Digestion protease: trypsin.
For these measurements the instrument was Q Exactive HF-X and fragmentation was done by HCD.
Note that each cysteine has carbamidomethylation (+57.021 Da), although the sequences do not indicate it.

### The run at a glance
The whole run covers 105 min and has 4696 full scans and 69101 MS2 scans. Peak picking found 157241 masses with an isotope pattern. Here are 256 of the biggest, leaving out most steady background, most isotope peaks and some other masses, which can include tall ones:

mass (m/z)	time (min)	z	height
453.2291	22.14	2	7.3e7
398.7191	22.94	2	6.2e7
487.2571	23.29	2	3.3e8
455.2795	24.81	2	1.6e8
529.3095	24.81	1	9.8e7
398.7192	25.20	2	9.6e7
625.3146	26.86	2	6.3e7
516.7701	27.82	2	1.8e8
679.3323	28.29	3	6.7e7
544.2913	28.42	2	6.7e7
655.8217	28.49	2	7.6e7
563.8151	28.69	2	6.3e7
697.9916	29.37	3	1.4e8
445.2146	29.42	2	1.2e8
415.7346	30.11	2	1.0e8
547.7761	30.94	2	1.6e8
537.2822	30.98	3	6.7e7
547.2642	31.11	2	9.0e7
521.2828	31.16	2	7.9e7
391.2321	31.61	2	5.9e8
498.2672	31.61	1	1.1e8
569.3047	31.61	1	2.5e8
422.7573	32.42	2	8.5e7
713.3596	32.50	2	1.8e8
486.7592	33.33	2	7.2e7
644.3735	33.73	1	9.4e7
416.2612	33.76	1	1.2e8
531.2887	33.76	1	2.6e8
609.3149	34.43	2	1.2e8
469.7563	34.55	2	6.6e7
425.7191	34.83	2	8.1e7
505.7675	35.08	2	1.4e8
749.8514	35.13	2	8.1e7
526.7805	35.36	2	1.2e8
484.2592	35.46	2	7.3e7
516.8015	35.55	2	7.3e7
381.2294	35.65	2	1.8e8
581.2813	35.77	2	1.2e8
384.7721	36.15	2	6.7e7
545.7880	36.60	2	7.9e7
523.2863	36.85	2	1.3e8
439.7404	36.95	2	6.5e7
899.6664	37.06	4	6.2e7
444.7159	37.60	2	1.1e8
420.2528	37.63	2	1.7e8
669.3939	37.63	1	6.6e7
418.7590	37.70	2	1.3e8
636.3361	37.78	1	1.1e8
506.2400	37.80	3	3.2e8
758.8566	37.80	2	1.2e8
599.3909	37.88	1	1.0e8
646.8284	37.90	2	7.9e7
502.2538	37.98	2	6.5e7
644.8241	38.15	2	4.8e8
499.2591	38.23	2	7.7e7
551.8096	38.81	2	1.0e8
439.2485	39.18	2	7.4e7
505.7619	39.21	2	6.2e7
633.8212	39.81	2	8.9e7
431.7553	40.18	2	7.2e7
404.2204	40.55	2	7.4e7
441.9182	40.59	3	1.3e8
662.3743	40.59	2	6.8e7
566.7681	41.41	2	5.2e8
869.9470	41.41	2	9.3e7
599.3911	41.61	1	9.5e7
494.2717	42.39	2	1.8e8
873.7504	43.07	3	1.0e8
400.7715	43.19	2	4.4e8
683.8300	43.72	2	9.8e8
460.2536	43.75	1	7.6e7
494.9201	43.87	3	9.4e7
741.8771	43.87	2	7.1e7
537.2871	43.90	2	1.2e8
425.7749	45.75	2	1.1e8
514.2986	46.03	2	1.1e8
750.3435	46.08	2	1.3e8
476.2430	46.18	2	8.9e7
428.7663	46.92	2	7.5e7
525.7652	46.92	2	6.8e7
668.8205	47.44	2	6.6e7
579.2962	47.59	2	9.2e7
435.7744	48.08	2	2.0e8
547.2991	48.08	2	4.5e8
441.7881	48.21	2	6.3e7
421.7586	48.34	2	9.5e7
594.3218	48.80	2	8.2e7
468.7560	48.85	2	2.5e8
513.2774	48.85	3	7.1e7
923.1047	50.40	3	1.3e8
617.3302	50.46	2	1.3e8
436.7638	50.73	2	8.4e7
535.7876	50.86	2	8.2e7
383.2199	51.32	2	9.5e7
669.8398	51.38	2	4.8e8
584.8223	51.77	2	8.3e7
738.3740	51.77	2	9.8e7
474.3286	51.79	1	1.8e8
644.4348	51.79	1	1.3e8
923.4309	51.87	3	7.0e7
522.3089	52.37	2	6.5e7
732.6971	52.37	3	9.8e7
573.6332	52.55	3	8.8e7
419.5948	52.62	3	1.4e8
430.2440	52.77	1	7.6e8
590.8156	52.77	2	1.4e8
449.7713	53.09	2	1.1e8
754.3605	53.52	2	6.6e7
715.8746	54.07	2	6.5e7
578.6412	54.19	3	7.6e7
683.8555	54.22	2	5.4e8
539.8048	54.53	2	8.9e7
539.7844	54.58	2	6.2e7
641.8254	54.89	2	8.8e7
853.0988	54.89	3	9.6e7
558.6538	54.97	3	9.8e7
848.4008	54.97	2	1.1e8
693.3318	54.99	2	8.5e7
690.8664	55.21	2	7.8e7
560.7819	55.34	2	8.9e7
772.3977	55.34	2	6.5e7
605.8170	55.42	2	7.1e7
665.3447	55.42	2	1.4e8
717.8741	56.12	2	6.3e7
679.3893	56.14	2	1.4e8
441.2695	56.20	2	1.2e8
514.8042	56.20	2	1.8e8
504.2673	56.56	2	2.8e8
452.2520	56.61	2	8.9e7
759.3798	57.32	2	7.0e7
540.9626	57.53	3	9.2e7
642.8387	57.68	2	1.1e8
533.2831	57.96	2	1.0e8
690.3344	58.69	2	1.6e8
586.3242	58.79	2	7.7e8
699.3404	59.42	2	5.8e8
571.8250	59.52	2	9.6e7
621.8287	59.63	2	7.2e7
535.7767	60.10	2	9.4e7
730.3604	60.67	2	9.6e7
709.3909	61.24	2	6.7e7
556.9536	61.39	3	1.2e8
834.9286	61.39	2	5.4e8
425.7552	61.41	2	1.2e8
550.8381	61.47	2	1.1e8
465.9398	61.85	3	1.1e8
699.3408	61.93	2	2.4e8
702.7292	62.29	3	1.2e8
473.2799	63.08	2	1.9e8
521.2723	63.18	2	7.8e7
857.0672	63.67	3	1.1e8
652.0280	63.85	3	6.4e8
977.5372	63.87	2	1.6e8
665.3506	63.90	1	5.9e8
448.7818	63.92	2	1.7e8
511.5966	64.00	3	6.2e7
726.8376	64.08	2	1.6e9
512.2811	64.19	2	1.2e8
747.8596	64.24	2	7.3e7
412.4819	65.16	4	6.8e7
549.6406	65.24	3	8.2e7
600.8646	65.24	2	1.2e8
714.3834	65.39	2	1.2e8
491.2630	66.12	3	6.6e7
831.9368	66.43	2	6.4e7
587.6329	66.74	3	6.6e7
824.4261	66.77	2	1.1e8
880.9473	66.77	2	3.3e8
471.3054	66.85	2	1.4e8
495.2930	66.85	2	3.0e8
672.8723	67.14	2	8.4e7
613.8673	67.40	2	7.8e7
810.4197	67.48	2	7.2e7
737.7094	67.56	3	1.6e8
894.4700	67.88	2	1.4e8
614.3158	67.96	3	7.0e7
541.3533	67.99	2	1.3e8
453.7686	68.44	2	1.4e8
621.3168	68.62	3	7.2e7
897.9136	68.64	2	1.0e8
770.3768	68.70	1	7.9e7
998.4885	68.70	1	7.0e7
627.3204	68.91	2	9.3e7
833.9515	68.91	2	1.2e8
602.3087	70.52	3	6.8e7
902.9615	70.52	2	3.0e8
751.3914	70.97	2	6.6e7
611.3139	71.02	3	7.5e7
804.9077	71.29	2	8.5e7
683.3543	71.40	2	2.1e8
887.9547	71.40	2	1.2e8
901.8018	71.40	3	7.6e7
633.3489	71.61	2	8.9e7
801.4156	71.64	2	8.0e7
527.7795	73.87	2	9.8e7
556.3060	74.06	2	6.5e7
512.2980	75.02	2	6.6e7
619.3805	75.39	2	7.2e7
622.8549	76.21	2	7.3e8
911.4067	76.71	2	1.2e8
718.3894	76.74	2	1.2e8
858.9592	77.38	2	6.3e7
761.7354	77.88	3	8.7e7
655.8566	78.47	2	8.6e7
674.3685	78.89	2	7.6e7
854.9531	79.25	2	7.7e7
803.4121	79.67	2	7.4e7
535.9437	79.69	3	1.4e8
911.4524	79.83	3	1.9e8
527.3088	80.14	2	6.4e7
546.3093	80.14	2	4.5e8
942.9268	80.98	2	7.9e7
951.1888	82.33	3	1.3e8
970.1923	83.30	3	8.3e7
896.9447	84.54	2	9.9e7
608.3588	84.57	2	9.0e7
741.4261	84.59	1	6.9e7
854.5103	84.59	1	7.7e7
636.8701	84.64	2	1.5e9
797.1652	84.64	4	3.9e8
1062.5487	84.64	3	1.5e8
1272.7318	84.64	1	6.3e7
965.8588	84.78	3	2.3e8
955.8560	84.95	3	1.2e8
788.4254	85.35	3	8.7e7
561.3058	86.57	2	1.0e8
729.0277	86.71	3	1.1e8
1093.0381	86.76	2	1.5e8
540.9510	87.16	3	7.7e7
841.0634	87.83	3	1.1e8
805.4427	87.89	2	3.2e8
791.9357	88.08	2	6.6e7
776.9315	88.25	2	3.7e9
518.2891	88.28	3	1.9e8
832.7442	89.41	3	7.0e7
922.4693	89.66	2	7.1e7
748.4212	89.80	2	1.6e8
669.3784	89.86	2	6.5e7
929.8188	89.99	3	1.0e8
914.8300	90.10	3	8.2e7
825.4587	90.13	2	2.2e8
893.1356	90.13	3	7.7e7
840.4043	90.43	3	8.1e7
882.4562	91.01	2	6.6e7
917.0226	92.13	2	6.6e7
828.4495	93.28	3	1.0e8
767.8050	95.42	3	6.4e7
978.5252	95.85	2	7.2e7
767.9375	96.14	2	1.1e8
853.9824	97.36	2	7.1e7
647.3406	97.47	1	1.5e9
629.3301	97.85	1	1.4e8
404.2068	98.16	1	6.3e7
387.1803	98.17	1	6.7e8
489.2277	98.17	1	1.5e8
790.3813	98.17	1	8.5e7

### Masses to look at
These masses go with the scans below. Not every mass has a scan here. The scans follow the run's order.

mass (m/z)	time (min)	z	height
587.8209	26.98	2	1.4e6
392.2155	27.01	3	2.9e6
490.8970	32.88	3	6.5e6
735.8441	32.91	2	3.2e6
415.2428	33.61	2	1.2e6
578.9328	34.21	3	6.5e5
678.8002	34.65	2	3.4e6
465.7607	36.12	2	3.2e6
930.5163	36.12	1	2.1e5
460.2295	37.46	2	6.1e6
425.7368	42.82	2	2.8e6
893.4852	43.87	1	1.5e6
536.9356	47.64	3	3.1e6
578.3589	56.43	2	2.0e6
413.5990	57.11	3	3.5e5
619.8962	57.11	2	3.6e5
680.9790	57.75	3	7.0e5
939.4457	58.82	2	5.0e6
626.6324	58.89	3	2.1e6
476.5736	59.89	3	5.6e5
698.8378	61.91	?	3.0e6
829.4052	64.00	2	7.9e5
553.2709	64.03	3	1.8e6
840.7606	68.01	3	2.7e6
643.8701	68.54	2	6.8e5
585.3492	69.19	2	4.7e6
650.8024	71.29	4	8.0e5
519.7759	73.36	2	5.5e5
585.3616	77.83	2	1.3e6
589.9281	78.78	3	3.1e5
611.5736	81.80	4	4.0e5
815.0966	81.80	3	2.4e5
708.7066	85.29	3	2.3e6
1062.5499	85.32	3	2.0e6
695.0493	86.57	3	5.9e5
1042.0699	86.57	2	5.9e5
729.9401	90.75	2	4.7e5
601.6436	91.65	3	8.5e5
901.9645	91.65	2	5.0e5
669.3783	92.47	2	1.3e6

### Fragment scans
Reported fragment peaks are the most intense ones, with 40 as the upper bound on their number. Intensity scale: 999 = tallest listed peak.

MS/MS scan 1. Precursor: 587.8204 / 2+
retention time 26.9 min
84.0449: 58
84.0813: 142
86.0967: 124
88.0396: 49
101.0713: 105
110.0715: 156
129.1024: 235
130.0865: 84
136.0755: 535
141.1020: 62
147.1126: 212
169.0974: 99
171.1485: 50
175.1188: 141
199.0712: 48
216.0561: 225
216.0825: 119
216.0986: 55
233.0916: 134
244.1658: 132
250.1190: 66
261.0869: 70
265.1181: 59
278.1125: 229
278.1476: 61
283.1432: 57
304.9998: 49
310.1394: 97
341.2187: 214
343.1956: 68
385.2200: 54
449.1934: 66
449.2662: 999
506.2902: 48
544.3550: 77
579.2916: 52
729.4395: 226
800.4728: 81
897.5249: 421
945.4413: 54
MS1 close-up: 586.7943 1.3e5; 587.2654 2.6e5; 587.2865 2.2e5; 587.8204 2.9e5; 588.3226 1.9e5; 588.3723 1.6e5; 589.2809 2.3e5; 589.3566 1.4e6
Fragment matches: 147.1126 (y1), 544.3550 (y5), 729.4395 (y7), 800.4728 (y8), 897.5249 (y9), 449.2662 (y9 2+), 506.2902 (y10 2+), 278.1125 (b2), 129.1024 (y1-H2O), 130.0865 (y1-NH3), 261.0869 (b2-NH3), 250.1190 (a2), 141.1020 (PA-CO internal), 169.0974 (PA internal), 84.0449 (Q-NH3 immonium), 84.0813 (K-NH3 immonium), 86.0967 (L/I immonium), 101.0713 (Q immonium), 136.0755 (Y immonium)
Rank 1: YNPAGQGALRK (confidence 0.98)

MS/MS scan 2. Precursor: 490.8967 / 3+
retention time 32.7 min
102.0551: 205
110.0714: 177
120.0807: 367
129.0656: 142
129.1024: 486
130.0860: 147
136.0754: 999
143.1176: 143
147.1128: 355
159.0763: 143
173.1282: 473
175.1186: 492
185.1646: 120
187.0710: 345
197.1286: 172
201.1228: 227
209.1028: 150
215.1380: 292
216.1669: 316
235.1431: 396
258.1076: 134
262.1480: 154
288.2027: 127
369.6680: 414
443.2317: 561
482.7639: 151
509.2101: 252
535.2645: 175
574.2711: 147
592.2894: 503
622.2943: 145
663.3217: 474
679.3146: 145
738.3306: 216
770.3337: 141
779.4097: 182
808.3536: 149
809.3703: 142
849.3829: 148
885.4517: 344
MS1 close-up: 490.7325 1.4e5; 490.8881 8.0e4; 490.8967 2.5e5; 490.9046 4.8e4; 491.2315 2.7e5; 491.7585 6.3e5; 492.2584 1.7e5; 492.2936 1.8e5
Fragment matches: 175.1186 (y1), 288.2027 (y2), 535.2645 (y4), 592.2894 (y5), 663.3217 (y6), 849.3829 (y8), 209.1028 (b2), 509.2101 (b5), 622.2943 (b6), 679.3146 (b7), 808.3536 (b8), 574.2711 (y5-H2O), 258.1076 (GEA internal), 102.0551 (E immonium), 110.0714 (H immonium)
Rank 1: AHGQDLGEAGSCIR (confidence 0.99)

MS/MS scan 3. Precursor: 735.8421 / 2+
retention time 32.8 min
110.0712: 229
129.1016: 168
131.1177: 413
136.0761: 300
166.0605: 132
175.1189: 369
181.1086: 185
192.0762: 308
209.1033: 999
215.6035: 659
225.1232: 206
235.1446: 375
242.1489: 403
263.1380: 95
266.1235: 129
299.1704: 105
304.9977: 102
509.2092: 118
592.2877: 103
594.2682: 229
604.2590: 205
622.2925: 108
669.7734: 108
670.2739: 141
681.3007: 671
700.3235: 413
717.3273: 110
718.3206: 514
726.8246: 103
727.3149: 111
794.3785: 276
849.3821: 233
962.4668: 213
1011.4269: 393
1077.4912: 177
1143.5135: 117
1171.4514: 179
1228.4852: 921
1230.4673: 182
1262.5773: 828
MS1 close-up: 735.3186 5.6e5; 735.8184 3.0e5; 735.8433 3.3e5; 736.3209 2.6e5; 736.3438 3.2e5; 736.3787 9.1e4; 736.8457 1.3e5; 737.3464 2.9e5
The same neutral mass as scan 2, in a different charge state and at about the same time. Shared peaks include scan 2's b2, b5, b6, y1, y5 and y8.
Fragment matches: 175.1189 (y1), 592.2877 (y5), 849.3821 (y8), 962.4668 (y9), 1077.4912 (y10), 1262.5773 (y12), 700.3235 (y13 2+), 209.1033 (b2), 266.1235 (b3), 509.2092 (b5), 622.2925 (b6), 594.2682 (y11-H2O 2+), 181.1086 (a2), 726.8246 (precursor-H2O 2+), 727.3149 (precursor-NH3 2+), 110.0712 (H immonium)
Rank 1: AHGQDLGEAGSCIR (confidence 0.99)

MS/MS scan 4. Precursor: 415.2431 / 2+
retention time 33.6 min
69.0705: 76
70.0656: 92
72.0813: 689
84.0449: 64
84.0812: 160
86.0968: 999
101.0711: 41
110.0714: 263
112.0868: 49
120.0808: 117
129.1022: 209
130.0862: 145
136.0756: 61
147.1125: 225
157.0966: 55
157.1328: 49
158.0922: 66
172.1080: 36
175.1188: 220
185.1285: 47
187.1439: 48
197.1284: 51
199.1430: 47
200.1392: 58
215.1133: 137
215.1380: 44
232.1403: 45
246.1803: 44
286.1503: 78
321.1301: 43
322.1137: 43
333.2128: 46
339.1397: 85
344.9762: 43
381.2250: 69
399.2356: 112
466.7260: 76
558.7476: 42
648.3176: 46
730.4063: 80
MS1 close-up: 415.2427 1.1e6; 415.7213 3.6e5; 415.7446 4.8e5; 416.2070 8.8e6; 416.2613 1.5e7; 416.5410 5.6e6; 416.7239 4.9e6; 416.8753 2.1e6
Fragment matches: 147.1125 (y1), 246.1803 (y2), 730.4063 (y7), 157.0966 (b2), 130.0862 (y1-NH3), 129.1022 (a2), 72.0813 (V immonium), 84.0812 (K-NH3 immonium)
Rank 1: VGDVNVVK (confidence 0.98)

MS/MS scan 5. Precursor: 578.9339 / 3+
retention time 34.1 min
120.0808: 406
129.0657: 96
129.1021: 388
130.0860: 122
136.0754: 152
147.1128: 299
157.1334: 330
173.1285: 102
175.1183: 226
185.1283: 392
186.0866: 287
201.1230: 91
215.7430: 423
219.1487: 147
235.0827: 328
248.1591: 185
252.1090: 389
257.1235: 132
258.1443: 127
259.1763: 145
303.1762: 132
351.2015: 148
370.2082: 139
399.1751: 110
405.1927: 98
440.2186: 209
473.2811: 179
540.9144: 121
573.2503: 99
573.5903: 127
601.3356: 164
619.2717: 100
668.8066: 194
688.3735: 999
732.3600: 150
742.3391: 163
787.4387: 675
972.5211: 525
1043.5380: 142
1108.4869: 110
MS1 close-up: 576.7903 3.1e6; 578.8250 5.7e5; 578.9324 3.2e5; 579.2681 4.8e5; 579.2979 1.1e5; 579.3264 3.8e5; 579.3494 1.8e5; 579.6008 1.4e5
Fragment matches: 147.1128 (y1), 405.1927 (y3), 732.3600 (y6), 440.2186 (y7 2+), 1108.4869 (y10), 619.2717 (y11 2+), 668.8066 (y12 2+), 742.3391 (y13 2+), 540.9144 (y14 3+), 252.1090 (b2), 399.1751 (b3), 129.1021 (y1-H2O), 130.0860 (y1-NH3), 258.1443 (y2-H2O), 235.0827 (b2-NH3), 573.2503 (precursor-NH3 3+), 120.0808 (F immonium), 573.5903 (precursor-NH3 3+ iso1)
Rank 1: NHFVEGGDFGNREEK (confidence 0.99)

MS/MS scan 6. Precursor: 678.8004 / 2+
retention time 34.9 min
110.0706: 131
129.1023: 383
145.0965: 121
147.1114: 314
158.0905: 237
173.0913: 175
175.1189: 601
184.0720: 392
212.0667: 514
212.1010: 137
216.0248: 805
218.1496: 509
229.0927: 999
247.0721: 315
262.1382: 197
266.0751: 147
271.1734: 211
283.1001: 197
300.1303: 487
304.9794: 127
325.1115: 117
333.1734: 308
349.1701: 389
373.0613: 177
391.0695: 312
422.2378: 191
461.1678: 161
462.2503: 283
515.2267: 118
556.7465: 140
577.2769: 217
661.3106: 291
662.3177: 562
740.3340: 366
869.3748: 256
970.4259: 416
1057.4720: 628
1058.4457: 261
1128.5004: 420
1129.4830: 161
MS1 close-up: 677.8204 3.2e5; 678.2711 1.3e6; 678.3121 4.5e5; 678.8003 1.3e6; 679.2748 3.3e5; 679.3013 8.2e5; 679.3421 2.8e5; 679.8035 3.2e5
Fragment matches: none made
Rank 1: unassigned

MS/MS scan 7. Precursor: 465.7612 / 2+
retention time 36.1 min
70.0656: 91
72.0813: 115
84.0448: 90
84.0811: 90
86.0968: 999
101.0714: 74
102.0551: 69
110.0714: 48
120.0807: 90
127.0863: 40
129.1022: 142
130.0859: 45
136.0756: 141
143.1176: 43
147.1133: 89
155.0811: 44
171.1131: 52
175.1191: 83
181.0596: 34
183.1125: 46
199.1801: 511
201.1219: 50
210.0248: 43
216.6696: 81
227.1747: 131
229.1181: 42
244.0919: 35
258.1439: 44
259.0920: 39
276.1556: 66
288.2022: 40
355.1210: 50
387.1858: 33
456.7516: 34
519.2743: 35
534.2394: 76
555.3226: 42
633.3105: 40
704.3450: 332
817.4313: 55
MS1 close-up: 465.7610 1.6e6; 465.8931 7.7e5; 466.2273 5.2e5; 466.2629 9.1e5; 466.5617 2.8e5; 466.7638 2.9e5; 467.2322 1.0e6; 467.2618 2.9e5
Fragment matches: 147.1133 (y1), 276.1556 (y2), 534.2394 (y4), 633.3105 (y5), 704.3450 (y6), 817.4313 (y7), 227.1747 (b2), 129.1022 (y1-H2O), 130.0859 (y1-NH3), 258.1439 (y2-H2O), 387.1858 (y3-H2O), 199.1801 (a2), 456.7516 (precursor-H2O 2+), 143.1176 (AV-CO internal), 171.1131 (AV internal), 201.1219 (VE-CO internal), 229.1181 (VE internal), 259.0920 (EE internal), 72.0813 (V immonium), 84.0448 (E-H2O immonium), 84.0811 (K-NH3 immonium), 86.0968 (L/I immonium), 102.0551 (E immonium)
Rank 1: IIAVEEEK (confidence 0.99)

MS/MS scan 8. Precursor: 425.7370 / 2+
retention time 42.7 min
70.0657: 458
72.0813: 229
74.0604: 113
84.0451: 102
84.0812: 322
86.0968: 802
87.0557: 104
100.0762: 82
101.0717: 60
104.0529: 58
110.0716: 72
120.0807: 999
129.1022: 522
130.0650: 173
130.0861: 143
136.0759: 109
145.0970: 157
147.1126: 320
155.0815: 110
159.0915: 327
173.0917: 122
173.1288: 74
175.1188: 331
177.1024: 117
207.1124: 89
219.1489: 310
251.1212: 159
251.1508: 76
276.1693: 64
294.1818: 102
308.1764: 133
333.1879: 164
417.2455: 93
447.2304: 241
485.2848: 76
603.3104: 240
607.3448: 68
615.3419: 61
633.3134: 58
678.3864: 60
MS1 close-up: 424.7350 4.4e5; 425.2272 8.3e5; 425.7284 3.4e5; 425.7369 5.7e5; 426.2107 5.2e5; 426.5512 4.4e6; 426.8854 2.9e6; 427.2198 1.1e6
Fragment matches: 147.1126 (y1), 607.3448 (y5), 678.3864 (y6), 173.0917 (b2), 129.1022 (y1-H2O), 130.0861 (y1-NH3), 155.0815 (b2-H2O), 145.0970 (a2), 74.0604 (T immonium), 84.0451 (E-H2O immonium), 84.0812 (K-NH3 immonium), 86.0968 (L/I immonium), 120.0807 (F immonium)
Rank 1: ATAIEFAK (confidence 0.80)

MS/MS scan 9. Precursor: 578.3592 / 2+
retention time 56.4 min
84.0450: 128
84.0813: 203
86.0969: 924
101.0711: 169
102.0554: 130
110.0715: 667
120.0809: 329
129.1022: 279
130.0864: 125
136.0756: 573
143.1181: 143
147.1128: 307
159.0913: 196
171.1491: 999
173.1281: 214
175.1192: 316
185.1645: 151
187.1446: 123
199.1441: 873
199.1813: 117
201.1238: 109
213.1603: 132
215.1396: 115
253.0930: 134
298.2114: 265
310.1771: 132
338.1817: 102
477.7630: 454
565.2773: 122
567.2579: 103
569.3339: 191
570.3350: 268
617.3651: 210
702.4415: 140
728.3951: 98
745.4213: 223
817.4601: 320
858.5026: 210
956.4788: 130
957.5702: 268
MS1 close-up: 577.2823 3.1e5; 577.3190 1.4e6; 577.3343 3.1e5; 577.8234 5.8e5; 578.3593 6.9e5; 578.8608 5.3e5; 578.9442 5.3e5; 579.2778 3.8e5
Fragment matches: 147.1128 (y1), 617.3651 (y6), 745.4213 (y7), 858.5026 (y8), 957.5702 (y9), 199.1441 (b2), 298.2114 (b3), 129.1022 (y1-H2O), 130.0864 (y1-NH3), 201.1238 (y2-NH3), 728.3951 (y7-NH3), 171.1491 (a2), 185.1645 (VL-CO internal), 213.1603 (VL internal), 84.0450 (Q-NH3 immonium), 84.0813 (K-NH3 immonium), 86.0969 (L/I immonium), 101.0711 (Q immonium)
Rank 1: VVVLQATNLAK (confidence 0.99)

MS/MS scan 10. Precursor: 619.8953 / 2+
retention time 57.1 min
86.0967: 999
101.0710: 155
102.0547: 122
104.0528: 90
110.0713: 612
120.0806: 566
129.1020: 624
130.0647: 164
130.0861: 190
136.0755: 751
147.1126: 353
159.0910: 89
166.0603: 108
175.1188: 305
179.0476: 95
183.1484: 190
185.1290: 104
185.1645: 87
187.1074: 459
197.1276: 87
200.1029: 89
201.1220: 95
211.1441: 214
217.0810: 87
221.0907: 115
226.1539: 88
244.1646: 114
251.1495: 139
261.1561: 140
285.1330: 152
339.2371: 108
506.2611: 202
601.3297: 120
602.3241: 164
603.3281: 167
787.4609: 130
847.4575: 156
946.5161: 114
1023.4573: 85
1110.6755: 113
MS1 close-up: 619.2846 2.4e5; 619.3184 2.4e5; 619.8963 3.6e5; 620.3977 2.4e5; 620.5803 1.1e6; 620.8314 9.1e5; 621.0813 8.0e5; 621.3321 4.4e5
Fragment matches: 147.1126 (y1), 261.1561 (y2), 787.4609 (y7), 1110.6755 (y10), 226.1539 (b2), 339.2371 (b3), 129.1020 (y1-H2O), 130.0861 (y1-NH3), 86.0967 (L/I immonium), 101.0710 (Q immonium)
Rank 1: KPIITILAQNK (confidence 0.99)

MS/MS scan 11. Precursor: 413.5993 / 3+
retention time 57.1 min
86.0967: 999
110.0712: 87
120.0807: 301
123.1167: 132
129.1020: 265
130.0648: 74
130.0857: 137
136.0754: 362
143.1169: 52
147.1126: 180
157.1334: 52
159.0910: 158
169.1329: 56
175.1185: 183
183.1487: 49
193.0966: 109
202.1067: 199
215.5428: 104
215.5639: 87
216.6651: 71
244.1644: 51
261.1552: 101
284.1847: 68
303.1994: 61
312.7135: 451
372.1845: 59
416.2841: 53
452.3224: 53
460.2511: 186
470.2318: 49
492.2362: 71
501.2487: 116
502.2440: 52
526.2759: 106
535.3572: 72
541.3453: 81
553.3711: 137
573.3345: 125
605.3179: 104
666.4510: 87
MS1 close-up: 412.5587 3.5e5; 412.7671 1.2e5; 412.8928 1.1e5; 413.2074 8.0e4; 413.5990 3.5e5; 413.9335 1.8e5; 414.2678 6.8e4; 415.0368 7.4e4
Fragment matches: 147.1126 (y1), 261.1552 (y2), 460.2511 (y4), 573.3345 (y5), 452.3224 (b4), 553.3711 (b5), 666.4510 (b6), 129.1020 (y1-H2O), 130.0857 (y1-NH3), 372.1845 (y3-NH3), 535.3572 (b5-H2O), 86.0967 (L/I immonium)
Rank 1: KPIITILAQNK (confidence 0.99)

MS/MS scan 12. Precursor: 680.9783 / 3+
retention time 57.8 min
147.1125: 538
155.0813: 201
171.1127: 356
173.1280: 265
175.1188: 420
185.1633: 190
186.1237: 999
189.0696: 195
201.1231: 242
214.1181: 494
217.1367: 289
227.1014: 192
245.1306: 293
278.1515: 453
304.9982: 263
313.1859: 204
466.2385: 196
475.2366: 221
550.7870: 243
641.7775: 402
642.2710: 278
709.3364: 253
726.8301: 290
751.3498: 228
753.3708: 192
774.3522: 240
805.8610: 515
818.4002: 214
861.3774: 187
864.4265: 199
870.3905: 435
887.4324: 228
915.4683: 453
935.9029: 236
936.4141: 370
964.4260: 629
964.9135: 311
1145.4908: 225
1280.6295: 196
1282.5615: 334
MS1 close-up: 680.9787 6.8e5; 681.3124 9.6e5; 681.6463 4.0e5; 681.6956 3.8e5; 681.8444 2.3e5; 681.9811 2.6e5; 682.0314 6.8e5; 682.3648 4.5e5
Fragment matches: 147.1125 (y1), 278.1515 (y2), 1145.4908 (y9), 1282.5615 (y10), 641.7775 (y10 2+), 726.8301 (y12 2+), 805.8610 (y14 2+), 870.3905 (y15 2+), 935.9029 (y16 2+), 964.4260 (y17 2+), 171.1127 (b2), 861.3774 (y15-H2O 2+)
Rank 1: LGMESAGIHETCYNSIMK (confidence 0.99)

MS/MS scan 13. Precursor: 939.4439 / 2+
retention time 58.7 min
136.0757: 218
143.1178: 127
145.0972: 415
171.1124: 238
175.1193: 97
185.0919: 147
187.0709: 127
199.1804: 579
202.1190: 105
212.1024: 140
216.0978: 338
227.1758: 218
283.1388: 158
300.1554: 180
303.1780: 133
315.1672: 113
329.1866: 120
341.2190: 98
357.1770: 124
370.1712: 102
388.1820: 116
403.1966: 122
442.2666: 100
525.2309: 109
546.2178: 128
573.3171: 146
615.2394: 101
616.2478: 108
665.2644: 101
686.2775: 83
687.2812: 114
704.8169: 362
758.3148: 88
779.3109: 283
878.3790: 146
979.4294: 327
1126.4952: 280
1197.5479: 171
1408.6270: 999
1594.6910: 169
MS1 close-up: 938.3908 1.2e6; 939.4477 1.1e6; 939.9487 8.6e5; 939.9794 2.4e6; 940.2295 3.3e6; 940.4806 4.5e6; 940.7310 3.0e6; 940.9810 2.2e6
Fragment matches: 175.1193 (y1), 303.1780 (y3), 665.2644 (y6), 779.3109 (y7), 878.3790 (y8), 979.4294 (y9), 1126.4952 (y10), 1408.6270 (y13), 704.8169 (y13 2+), 1594.6910 (y15), 171.1124 (b2), 341.2190 (b4), 143.1178 (a2), 187.0709 (GE internal), 212.1024 (PN internal), 283.1388 (PNA internal), 300.1554 (IGE internal), 315.1672 (TVN internal)
Rank 1: AVIGEPNAFTVNCSDAGR (confidence 0.99)

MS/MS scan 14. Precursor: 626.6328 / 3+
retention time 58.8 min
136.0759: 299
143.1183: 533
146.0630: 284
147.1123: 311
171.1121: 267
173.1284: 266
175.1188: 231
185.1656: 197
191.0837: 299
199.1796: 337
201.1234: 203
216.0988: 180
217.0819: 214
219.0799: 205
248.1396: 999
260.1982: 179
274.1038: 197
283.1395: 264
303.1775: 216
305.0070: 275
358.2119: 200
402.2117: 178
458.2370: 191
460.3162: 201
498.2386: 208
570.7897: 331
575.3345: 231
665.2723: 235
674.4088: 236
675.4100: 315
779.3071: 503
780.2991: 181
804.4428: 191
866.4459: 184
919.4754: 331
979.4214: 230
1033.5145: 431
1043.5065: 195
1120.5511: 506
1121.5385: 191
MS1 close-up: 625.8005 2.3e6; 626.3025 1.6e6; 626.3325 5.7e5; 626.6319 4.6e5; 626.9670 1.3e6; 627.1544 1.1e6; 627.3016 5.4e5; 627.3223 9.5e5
Same neutral mass as scan 13, at another charge and at about the same time. The peaks in common include that scan's b2, y1, y3, y6, y7 and y9.
Fragment matches: 175.1188 (y1), 303.1775 (y3), 665.2723 (y6), 779.3071 (y7), 979.4214 (y9), 171.1121 (b2), 143.1183 (a2)
Rank 1: AVIGEPNAFTVNCSDAGR (confidence 0.90)

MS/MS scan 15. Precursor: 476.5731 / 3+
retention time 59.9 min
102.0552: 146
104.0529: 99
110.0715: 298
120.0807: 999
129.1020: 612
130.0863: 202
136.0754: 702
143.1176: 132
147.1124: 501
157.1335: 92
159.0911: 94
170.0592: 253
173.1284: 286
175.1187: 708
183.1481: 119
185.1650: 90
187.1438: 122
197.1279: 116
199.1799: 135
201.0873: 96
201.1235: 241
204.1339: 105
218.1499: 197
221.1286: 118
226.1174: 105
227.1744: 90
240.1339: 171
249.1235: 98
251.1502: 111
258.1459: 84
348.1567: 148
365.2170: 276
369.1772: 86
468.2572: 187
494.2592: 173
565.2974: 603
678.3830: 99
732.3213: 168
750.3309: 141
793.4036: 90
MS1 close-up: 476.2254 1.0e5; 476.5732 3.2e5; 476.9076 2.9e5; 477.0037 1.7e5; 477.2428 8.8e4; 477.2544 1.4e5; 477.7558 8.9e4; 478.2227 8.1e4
Fragment matches: 147.1124 (y1), 218.1499 (y2), 365.2170 (y3), 494.2592 (y4), 565.2974 (y5), 678.3830 (y6), 793.4036 (y7), 258.1459 (b2), 750.3309 (b6), 129.1020 (y1-H2O), 130.0863 (y1-NH3), 201.1235 (y2-NH3), 240.1339 (b2-H2O), 369.1772 (b3-H2O), 732.3213 (b6-H2O), 102.0552 (a1), 201.0873 (AE internal), 221.1286 (FT-CO internal), 249.1235 (FT internal), 348.1567 (AEF internal), 120.0807 (F immonium)
Rank 1: EKEFTDIAEFAK (confidence 0.99)

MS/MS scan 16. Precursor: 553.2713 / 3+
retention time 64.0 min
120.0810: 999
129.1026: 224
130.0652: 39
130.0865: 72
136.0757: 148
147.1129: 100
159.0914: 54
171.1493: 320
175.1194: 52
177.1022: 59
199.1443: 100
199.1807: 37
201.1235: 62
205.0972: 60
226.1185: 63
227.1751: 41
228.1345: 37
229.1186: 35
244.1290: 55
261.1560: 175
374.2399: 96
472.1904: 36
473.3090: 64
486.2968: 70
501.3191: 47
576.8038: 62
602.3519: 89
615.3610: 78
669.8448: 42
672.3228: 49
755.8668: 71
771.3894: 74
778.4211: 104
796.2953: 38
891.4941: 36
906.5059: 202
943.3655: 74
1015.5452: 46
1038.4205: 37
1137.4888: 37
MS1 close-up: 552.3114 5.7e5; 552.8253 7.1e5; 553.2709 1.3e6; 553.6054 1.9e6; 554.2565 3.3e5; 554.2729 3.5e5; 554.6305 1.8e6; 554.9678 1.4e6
Fragment matches: 147.1129 (y1), 261.1560 (y2), 374.2399 (y3), 473.3090 (y4), 602.3519 (y5), 1015.5452 (y9), 755.8668 (y13 2+), 205.0972 (b2), 943.3655 (b8), 472.1904 (b8 2+), 129.1026 (y1-H2O), 130.0865 (y1-NH3), 244.1290 (y2-NH3), 177.1022 (a2), 201.1235 (DI-CO internal), 228.1345 (LN internal), 229.1186 (DI internal), 120.0810 (F immonium), 159.0914 (W immonium)
Rank 1: FGHWN[+0.9840]ANDIEVLNK (confidence 0.85); else FGHWNAN[+0.9840]DIEVLNK (confidence 0.10)
The peaks do not settle the modification site.

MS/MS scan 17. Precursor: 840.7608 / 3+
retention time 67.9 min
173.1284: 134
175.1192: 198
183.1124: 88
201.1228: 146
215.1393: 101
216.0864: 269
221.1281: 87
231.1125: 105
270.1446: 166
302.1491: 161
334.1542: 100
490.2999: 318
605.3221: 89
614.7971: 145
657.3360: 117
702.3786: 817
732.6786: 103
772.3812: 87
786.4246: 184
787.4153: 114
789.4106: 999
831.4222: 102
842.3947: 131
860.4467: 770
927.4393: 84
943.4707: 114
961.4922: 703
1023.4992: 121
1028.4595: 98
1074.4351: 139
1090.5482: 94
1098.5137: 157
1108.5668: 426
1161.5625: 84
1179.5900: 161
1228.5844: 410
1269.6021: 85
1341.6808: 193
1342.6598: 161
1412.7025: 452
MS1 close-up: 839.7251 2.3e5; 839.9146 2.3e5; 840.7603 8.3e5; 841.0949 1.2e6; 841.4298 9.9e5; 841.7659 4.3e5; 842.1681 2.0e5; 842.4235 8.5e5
Fragment matches: none made
Rank 1: unknown

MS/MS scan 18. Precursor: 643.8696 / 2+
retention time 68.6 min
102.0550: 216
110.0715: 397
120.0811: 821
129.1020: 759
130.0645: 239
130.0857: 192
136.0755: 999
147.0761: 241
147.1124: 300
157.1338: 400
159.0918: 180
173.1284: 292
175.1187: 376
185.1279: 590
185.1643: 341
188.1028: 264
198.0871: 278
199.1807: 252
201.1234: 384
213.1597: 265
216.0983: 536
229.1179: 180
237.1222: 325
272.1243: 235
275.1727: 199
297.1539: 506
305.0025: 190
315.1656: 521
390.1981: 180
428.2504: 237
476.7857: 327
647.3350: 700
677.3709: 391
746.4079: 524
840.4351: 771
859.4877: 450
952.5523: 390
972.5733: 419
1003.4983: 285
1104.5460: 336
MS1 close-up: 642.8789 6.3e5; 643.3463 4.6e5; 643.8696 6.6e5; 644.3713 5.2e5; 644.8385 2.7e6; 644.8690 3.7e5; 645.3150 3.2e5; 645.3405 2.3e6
Fragment matches: 147.1124 (y1), 275.1727 (y3), 390.1981 (y4), 647.3350 (y7), 746.4079 (y8), 859.4877 (y9), 972.5733 (y10), 216.0983 (b2), 315.1656 (b3), 428.2504 (b4), 129.1020 (y1-H2O), 130.0857 (y1-NH3), 198.0871 (b2-H2O), 297.1539 (b3-H2O), 188.1028 (a2)
Rank 1: NTVLLVGLSDAGK (confidence 0.99)

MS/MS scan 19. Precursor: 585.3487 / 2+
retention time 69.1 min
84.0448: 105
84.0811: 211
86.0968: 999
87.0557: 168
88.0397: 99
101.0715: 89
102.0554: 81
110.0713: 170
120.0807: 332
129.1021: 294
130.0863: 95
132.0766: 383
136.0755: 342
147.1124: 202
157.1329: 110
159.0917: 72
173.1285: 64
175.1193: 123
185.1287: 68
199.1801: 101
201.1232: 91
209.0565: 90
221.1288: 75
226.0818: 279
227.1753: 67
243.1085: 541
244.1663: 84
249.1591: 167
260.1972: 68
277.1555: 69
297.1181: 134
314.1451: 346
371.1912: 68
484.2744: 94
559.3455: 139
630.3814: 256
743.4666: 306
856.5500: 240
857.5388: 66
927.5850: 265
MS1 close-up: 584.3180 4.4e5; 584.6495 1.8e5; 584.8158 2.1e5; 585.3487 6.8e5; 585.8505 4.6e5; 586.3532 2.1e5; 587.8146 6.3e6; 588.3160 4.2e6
Fragment matches: none made
Rank 1: no peptide assigned

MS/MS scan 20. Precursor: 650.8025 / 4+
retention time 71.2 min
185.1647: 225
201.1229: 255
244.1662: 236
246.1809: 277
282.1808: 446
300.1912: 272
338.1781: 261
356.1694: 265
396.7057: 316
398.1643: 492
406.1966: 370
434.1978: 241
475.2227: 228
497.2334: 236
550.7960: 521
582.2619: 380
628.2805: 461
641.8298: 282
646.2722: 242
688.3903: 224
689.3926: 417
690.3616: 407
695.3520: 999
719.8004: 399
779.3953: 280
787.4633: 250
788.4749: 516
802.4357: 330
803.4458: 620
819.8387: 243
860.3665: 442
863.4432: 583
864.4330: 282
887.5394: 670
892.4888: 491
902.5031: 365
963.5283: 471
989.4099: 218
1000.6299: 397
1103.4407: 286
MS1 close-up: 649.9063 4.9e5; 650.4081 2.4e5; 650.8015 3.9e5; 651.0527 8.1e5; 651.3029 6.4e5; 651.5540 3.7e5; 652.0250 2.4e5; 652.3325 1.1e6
Fragment matches: none made
Rank 1: no reliable match

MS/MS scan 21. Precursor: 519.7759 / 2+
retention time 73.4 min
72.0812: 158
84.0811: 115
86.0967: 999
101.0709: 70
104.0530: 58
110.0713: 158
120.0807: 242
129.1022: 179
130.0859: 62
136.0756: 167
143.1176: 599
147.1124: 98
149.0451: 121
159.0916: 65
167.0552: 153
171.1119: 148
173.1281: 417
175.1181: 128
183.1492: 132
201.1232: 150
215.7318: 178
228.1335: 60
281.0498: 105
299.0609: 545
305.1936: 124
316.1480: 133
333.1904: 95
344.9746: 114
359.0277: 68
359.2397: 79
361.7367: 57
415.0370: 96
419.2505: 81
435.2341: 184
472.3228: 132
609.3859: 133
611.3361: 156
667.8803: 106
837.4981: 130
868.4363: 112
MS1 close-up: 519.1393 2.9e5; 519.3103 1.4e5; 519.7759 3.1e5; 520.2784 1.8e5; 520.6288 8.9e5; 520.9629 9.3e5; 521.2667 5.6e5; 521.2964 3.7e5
Fragment matches: 147.1124 (y1), 333.1904 (y2), 868.4363 (y7), 171.1119 (b2), 228.1335 (b3), 129.1022 (y1-H2O), 130.0859 (y1-NH3), 143.1176 (a2), 84.0811 (K-NH3 immonium), 86.0967 (L/I immonium), 104.0530 (M immonium), 136.0756 (Y immonium), 159.0916 (W immonium)
Rank 1: GLGAMYLWK (confidence 0.55)

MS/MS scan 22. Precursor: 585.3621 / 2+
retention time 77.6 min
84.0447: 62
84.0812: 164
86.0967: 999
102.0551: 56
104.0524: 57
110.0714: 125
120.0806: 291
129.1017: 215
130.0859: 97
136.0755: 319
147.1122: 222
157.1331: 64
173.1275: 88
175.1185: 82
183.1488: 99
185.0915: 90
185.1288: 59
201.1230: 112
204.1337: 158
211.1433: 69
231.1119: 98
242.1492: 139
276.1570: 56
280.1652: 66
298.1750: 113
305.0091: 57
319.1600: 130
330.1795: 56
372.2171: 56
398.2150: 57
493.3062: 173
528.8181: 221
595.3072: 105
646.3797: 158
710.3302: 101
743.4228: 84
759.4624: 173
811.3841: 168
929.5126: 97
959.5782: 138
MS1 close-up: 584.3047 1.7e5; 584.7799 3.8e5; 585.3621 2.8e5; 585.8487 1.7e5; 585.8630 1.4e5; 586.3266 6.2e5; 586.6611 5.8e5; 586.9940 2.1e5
Fragment matches: 147.1122 (y1), 276.1570 (y2), 646.3797 (y6), 759.4624 (y7), 959.5782 (y9), 528.8181 (y10 2+), 211.1433 (b2), 298.1750 (b3), 129.1017 (y1-H2O), 130.0859 (y1-NH3), 372.2171 (y3-NH3), 280.1652 (b3-H2O), 183.1488 (a2), 173.1275 (SI-CO internal), 185.0915 (PS internal), 201.1230 (SI internal), 84.0447 (E-H2O immonium), 84.0812 (K-NH3 immonium), 86.0967 (L/I immonium), 102.0551 (E immonium)
Rank 1: LPSILGTVIEK (confidence 0.99)

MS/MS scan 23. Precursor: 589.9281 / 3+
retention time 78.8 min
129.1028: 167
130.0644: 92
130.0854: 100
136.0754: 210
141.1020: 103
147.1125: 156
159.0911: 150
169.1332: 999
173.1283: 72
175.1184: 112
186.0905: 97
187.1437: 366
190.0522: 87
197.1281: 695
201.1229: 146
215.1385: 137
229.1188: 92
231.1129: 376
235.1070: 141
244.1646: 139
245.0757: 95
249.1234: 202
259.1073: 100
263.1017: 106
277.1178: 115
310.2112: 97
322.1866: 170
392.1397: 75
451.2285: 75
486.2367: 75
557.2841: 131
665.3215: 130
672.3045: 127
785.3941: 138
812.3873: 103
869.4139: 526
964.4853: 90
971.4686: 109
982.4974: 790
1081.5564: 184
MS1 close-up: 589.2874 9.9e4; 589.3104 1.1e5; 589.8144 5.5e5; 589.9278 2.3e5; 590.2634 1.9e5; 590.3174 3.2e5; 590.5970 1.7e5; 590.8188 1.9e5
Fragment matches: 147.1125 (y1), 557.2841 (y4), 672.3045 (y5), 785.3941 (y6), 971.4686 (y7), 486.2367 (y7 2+), 277.1178 (b2), 129.1028 (y1-H2O), 130.0854 (y1-NH3), 259.1073 (b2-H2O), 249.1234 (a2), 159.0911 (W immonium)
Rank 1: EFEDFEWLDHCIK (confidence 0.99)

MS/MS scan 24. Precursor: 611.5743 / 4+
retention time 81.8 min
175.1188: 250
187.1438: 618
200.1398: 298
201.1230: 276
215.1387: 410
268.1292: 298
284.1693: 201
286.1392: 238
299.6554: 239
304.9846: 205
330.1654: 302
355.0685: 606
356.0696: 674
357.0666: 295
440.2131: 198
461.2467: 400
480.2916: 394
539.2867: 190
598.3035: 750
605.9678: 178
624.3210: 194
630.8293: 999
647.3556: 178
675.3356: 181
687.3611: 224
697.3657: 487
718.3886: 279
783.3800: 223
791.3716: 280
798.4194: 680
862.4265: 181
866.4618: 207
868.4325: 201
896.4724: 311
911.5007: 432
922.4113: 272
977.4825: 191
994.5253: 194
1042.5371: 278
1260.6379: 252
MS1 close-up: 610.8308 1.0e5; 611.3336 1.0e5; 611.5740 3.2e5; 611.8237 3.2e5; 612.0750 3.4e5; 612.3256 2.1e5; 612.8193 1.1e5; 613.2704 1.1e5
Fragment matches: 284.1693 (y2), 480.2916 (y4), 862.4265 (y7), 1260.6379 (y11), 630.8293 (y11 2+), 687.3611 (y12 2+), 215.1387 (b2), 330.1654 (b3), 187.1438 (a2), 268.1292 (PST-H2O internal), 286.1392 (PST internal)
Rank 1: ITDLISYYTLPSTIMNHPVHK (confidence 0.90)

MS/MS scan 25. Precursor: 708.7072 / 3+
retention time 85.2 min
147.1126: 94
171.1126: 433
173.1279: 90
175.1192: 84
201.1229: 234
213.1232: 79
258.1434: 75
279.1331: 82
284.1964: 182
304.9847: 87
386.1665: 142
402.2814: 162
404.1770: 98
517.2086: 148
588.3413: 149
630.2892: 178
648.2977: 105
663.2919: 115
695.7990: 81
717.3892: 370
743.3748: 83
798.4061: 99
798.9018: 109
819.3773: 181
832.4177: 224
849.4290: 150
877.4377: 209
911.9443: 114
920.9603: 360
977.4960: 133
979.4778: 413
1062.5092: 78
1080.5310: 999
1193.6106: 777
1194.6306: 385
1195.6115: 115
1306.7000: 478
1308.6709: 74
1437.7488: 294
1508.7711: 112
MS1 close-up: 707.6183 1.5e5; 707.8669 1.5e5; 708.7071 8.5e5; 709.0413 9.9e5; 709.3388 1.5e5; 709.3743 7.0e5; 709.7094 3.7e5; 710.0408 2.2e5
Fragment matches: 147.1126 (y1), 402.2814 (y3), 588.3413 (y5), 717.3892 (y6), 832.4177 (y7), 979.4778 (y8), 1080.5310 (y9), 1193.6106 (y10), 1306.7000 (y11), 1437.7488 (y12), 1508.7711 (y13), 798.4061 (y14 2+), 877.4377 (y16 2+), 920.9603 (y17 2+), 977.4960 (y18 2+), 171.1126 (b2), 284.1964 (b3), 1062.5092 (y9-H2O), 911.9443 (y17-H2O 2+), 173.1279 (LS-CO internal), 201.1229 (LS internal), 258.1434 (LSG internal), 798.9018 (y14 2+ iso1)
Rank 1: GILSGTSAMLLTFDEGEVRK (confidence 0.99)

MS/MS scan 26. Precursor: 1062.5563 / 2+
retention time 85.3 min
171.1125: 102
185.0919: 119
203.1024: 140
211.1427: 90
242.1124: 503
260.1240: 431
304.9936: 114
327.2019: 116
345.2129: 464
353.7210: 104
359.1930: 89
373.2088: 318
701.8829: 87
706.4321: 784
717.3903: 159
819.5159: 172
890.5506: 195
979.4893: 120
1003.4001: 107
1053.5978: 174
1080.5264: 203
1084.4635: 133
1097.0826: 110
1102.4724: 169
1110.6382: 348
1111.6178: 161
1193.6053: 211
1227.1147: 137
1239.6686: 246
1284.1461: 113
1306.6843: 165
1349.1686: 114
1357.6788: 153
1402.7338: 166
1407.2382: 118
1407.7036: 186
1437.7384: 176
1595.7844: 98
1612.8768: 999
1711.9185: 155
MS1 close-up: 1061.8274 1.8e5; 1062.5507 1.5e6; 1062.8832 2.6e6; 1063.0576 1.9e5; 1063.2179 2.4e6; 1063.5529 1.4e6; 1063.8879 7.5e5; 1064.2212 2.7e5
The same neutral mass as scan 25, at another charge and at about the same time. Shared peaks include scan 25's b2, y6, y8, y9, y10, y11 and y12.
Fragment matches: 717.3903 (y6), 979.4893 (y8), 1080.5264 (y9), 1193.6053 (y10), 1306.6843 (y11), 1437.7384 (y12), 1595.7844 (y14), 171.1125 (b2), 1407.7036 (b14)
Rank 1: GILSGTSAMLLTFDEGEVRK (confidence 0.90)
Probable co-eluting peptide: TTGIVFDSGDGVSHTVPIYEGYALPHAILR, charge 3, m/z 1062.55; its peaks: 203.1024 (b2), 260.1240 (b3), 373.2088 (b4), 706.4321 (y6), 819.5159 (y7), 890.5506 (y8), 1110.6382 (y10), 1402.7338 (y12), 1612.8768 (y14)

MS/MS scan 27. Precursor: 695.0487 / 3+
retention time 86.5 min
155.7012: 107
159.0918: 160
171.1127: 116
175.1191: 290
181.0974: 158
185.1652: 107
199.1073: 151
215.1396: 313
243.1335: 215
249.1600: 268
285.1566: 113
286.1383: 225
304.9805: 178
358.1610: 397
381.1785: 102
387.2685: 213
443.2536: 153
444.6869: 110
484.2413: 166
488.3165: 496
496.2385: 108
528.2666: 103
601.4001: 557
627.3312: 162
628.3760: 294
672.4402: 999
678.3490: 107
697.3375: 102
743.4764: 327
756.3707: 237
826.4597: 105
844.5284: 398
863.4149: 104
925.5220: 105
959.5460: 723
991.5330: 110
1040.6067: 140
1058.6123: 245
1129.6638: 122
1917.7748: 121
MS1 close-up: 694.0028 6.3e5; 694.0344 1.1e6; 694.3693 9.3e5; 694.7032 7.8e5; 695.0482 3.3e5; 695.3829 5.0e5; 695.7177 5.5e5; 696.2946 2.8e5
Fragment matches: 175.1191 (y1), 387.2685 (y3), 488.3165 (y4), 601.4001 (y5), 672.4402 (y6), 743.4764 (y7), 844.5284 (y8), 959.5460 (y9), 1058.6123 (y10), 1129.6638 (y11), 243.1335 (b2), 358.1610 (b3), 528.2666 (b5), 627.3312 (b6), 756.3707 (b7), 1040.6067 (y10-H2O), 215.1396 (a2), 171.1127 (LG internal), 181.0974 (PT-H2O internal), 199.1073 (PT internal), 286.1383 (DLG internal), 484.2413 (PTAVD internal)
Rank 1: LEDLGVEPTAVDTAAITVLR (confidence 0.99)

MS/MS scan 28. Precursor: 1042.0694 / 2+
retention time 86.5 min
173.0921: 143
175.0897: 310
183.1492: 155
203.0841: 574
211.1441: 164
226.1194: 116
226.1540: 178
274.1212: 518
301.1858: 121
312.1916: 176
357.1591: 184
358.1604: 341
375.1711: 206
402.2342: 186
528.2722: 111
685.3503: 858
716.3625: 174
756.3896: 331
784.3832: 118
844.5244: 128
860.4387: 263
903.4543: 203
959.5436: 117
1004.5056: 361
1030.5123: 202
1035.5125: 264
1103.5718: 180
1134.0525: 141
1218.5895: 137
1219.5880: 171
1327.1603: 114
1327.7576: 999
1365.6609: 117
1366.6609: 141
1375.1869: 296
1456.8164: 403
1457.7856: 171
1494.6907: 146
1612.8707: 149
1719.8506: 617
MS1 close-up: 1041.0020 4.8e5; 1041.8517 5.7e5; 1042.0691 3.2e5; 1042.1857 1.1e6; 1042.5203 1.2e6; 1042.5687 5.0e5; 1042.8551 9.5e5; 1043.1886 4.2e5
The same neutral mass as scan 27, at another charge and at about the same time. Recurring here: that scan's b3, b5, y8 and y9.
Fragment matches: 844.5244 (y8), 959.5436 (y9), 1327.7576 (y13), 1456.8164 (y14), 1612.8707 (y16), 358.1604 (b3), 528.2722 (b5), 756.3896 (b7)
Rank 1: LEDLGVEPTAVDTAAITVLR (confidence 0.90)

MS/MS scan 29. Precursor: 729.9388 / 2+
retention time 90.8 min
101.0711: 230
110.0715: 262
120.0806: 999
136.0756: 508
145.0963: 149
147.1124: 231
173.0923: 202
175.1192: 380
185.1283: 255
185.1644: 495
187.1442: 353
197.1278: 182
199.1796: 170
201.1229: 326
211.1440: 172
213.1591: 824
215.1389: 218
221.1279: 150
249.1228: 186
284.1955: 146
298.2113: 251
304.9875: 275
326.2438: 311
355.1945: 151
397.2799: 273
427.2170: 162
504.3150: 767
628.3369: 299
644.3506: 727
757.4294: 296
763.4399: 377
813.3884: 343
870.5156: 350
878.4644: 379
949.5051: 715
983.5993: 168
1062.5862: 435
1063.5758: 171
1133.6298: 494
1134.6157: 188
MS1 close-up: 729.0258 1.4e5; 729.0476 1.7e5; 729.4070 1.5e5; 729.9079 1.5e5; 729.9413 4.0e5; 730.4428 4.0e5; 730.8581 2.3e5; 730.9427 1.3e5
Fragment matches: 175.1192 (y1), 763.4399 (y7), 878.4644 (y8), 949.5051 (y9), 1062.5862 (y10), 1133.6298 (y11), 213.1591 (b2), 326.2438 (b3), 397.2799 (b4), 185.1644 (a2), 185.1283 (IA internal), 201.1229 (TV internal), 284.1955 (VAI internal), 298.2113 (LIA internal), 120.0806 (F immonium)
Rank 1: VLIALADGTVAIFR (confidence 0.99)

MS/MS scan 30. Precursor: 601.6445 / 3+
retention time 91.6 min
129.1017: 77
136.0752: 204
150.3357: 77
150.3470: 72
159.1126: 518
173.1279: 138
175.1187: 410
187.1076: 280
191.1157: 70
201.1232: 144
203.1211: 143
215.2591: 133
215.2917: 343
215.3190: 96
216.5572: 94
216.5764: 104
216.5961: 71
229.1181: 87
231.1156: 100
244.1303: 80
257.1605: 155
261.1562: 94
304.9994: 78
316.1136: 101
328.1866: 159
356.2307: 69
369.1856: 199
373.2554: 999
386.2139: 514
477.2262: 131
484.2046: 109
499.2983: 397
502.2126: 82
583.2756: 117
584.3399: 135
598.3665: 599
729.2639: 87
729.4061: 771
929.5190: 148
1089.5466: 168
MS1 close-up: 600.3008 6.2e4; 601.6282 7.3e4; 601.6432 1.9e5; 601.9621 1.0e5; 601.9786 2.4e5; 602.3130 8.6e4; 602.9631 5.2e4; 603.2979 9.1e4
Fragment matches: 175.1187 (y1), 386.2139 (y3), 499.2983 (y4), 598.3665 (y5), 729.4061 (y6), 929.5190 (y8), 1089.5466 (y9), 187.1076 (b2), 502.2126 (b5), 369.1856 (y3-NH3), 484.2046 (b5-H2O), 583.2756 (b6-H2O), 159.1126 (a2), 173.1279 (SI-CO internal), 201.1232 (SI internal), 203.1211 (MV-CO internal), 231.1156 (MV internal), 316.1136 (AED internal), 328.1866 (DVI internal)
Rank 1: SVAEDVICSIMVLPNR (confidence 0.99)

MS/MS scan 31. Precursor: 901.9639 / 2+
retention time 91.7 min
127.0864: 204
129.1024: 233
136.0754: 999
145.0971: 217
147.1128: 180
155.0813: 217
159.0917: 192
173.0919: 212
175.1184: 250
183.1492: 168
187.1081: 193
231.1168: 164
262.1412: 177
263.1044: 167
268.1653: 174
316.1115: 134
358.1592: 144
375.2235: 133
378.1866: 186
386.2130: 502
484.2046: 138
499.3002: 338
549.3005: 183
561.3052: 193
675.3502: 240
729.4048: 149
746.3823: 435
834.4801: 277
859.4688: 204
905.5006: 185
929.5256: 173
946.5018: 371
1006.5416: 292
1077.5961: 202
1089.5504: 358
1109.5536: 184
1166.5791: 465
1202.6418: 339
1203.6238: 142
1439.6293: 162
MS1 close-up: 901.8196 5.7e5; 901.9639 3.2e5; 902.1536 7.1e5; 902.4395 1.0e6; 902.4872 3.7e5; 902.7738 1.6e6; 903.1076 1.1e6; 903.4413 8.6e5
Same neutral mass as scan 30, at another charge and at about the same time. Shared peaks include that scan's b2, y1, y3, y4, y6, y8 and y9.
Fragment matches: 175.1184 (y1), 386.2130 (y3), 499.3002 (y4), 729.4048 (y6), 929.5256 (y8), 1089.5504 (y9), 1202.6418 (y10), 187.1081 (b2), 484.2046 (b5-H2O), 316.1115 (AED internal)
Rank 1: SVAEDVICSIMVLPNR (confidence 0.99)

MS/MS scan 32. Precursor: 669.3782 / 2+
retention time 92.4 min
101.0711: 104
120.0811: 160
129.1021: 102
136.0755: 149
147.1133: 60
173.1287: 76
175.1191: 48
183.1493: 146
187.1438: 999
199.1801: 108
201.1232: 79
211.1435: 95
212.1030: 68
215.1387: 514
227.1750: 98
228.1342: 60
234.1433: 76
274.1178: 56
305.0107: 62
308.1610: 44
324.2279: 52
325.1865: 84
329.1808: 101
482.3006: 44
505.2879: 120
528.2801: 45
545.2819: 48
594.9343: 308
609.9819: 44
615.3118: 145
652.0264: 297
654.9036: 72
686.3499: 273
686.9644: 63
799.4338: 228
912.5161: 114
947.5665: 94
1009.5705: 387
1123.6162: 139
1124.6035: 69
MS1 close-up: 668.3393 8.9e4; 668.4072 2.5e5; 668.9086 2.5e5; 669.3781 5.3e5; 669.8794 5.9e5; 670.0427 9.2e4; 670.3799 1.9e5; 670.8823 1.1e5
Fragment matches: 147.1133 (y1), 234.1433 (y2), 528.2801 (y4), 615.3118 (y5), 686.3499 (y6), 799.4338 (y7), 912.5161 (y8), 1009.5705 (y9), 505.2879 (y9 2+), 1123.6162 (y10), 215.1387 (b2), 329.1808 (b3), 129.1021 (y1-H2O), 187.1438 (a2), 183.1493 (PL-CO internal), 199.1801 (LL-CO internal), 211.1435 (PL internal), 212.1030 (NP internal), 227.1750 (LL internal), 228.1342 (LN internal), 324.2279 (PLL internal), 325.1865 (LNP internal), 120.0811 (F immonium)
Rank 1: TLNPLLASFFSK (confidence 0.99)

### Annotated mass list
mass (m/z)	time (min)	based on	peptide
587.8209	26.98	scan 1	YNPAGQGALRK
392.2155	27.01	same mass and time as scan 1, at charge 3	YNPAGQGALRK
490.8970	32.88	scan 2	AHGQDLGEAGSCIR
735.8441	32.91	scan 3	AHGQDLGEAGSCIR
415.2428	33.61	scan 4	VGDVNVVK
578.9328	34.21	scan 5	NHFVEGGDFGNREEK
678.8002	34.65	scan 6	unassigned
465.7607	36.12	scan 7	IIAVEEEK
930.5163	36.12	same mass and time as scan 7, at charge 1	IIAVEEEK
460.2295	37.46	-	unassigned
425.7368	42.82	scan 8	ATAIEFAK (uncertain)
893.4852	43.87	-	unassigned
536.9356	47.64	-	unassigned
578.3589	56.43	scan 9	VVVLQATNLAK
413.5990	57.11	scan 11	KPIITILAQNK
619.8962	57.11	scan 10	KPIITILAQNK
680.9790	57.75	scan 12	LGMESAGIHETCYNSIMK
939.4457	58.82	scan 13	AVIGEPNAFTVNCSDAGR
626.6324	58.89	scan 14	AVIGEPNAFTVNCSDAGR
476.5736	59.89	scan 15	EKEFTDIAEFAK
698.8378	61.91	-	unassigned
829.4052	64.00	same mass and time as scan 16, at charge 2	FGHWN[+0.9840]ANDIEVLNK (site uncertain)
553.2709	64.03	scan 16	FGHWN[+0.9840]ANDIEVLNK (site uncertain)
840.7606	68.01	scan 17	unassigned
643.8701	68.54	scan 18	NTVLLVGLSDAGK
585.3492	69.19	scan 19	unassigned
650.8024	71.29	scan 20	unassigned
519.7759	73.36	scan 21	GLGAMYLWK (uncertain)
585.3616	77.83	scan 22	LPSILGTVIEK
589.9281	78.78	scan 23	EFEDFEWLDHCIK
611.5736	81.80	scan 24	ITDLISYYTLPSTIMNHPVHK
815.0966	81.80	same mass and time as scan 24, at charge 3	ITDLISYYTLPSTIMNHPVHK
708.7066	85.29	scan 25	GILSGTSAMLLTFDEGEVRK
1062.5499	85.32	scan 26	GILSGTSAMLLTFDEGEVRK
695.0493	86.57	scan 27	LEDLGVEPTAVDTAAITVLR
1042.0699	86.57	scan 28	LEDLGVEPTAVDTAAITVLR
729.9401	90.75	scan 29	VLIALADGTVAIFR
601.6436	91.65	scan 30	SVAEDVICSIMVLPNR
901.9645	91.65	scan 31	SVAEDVICSIMVLPNR
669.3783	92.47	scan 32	TLNPLLASFFSK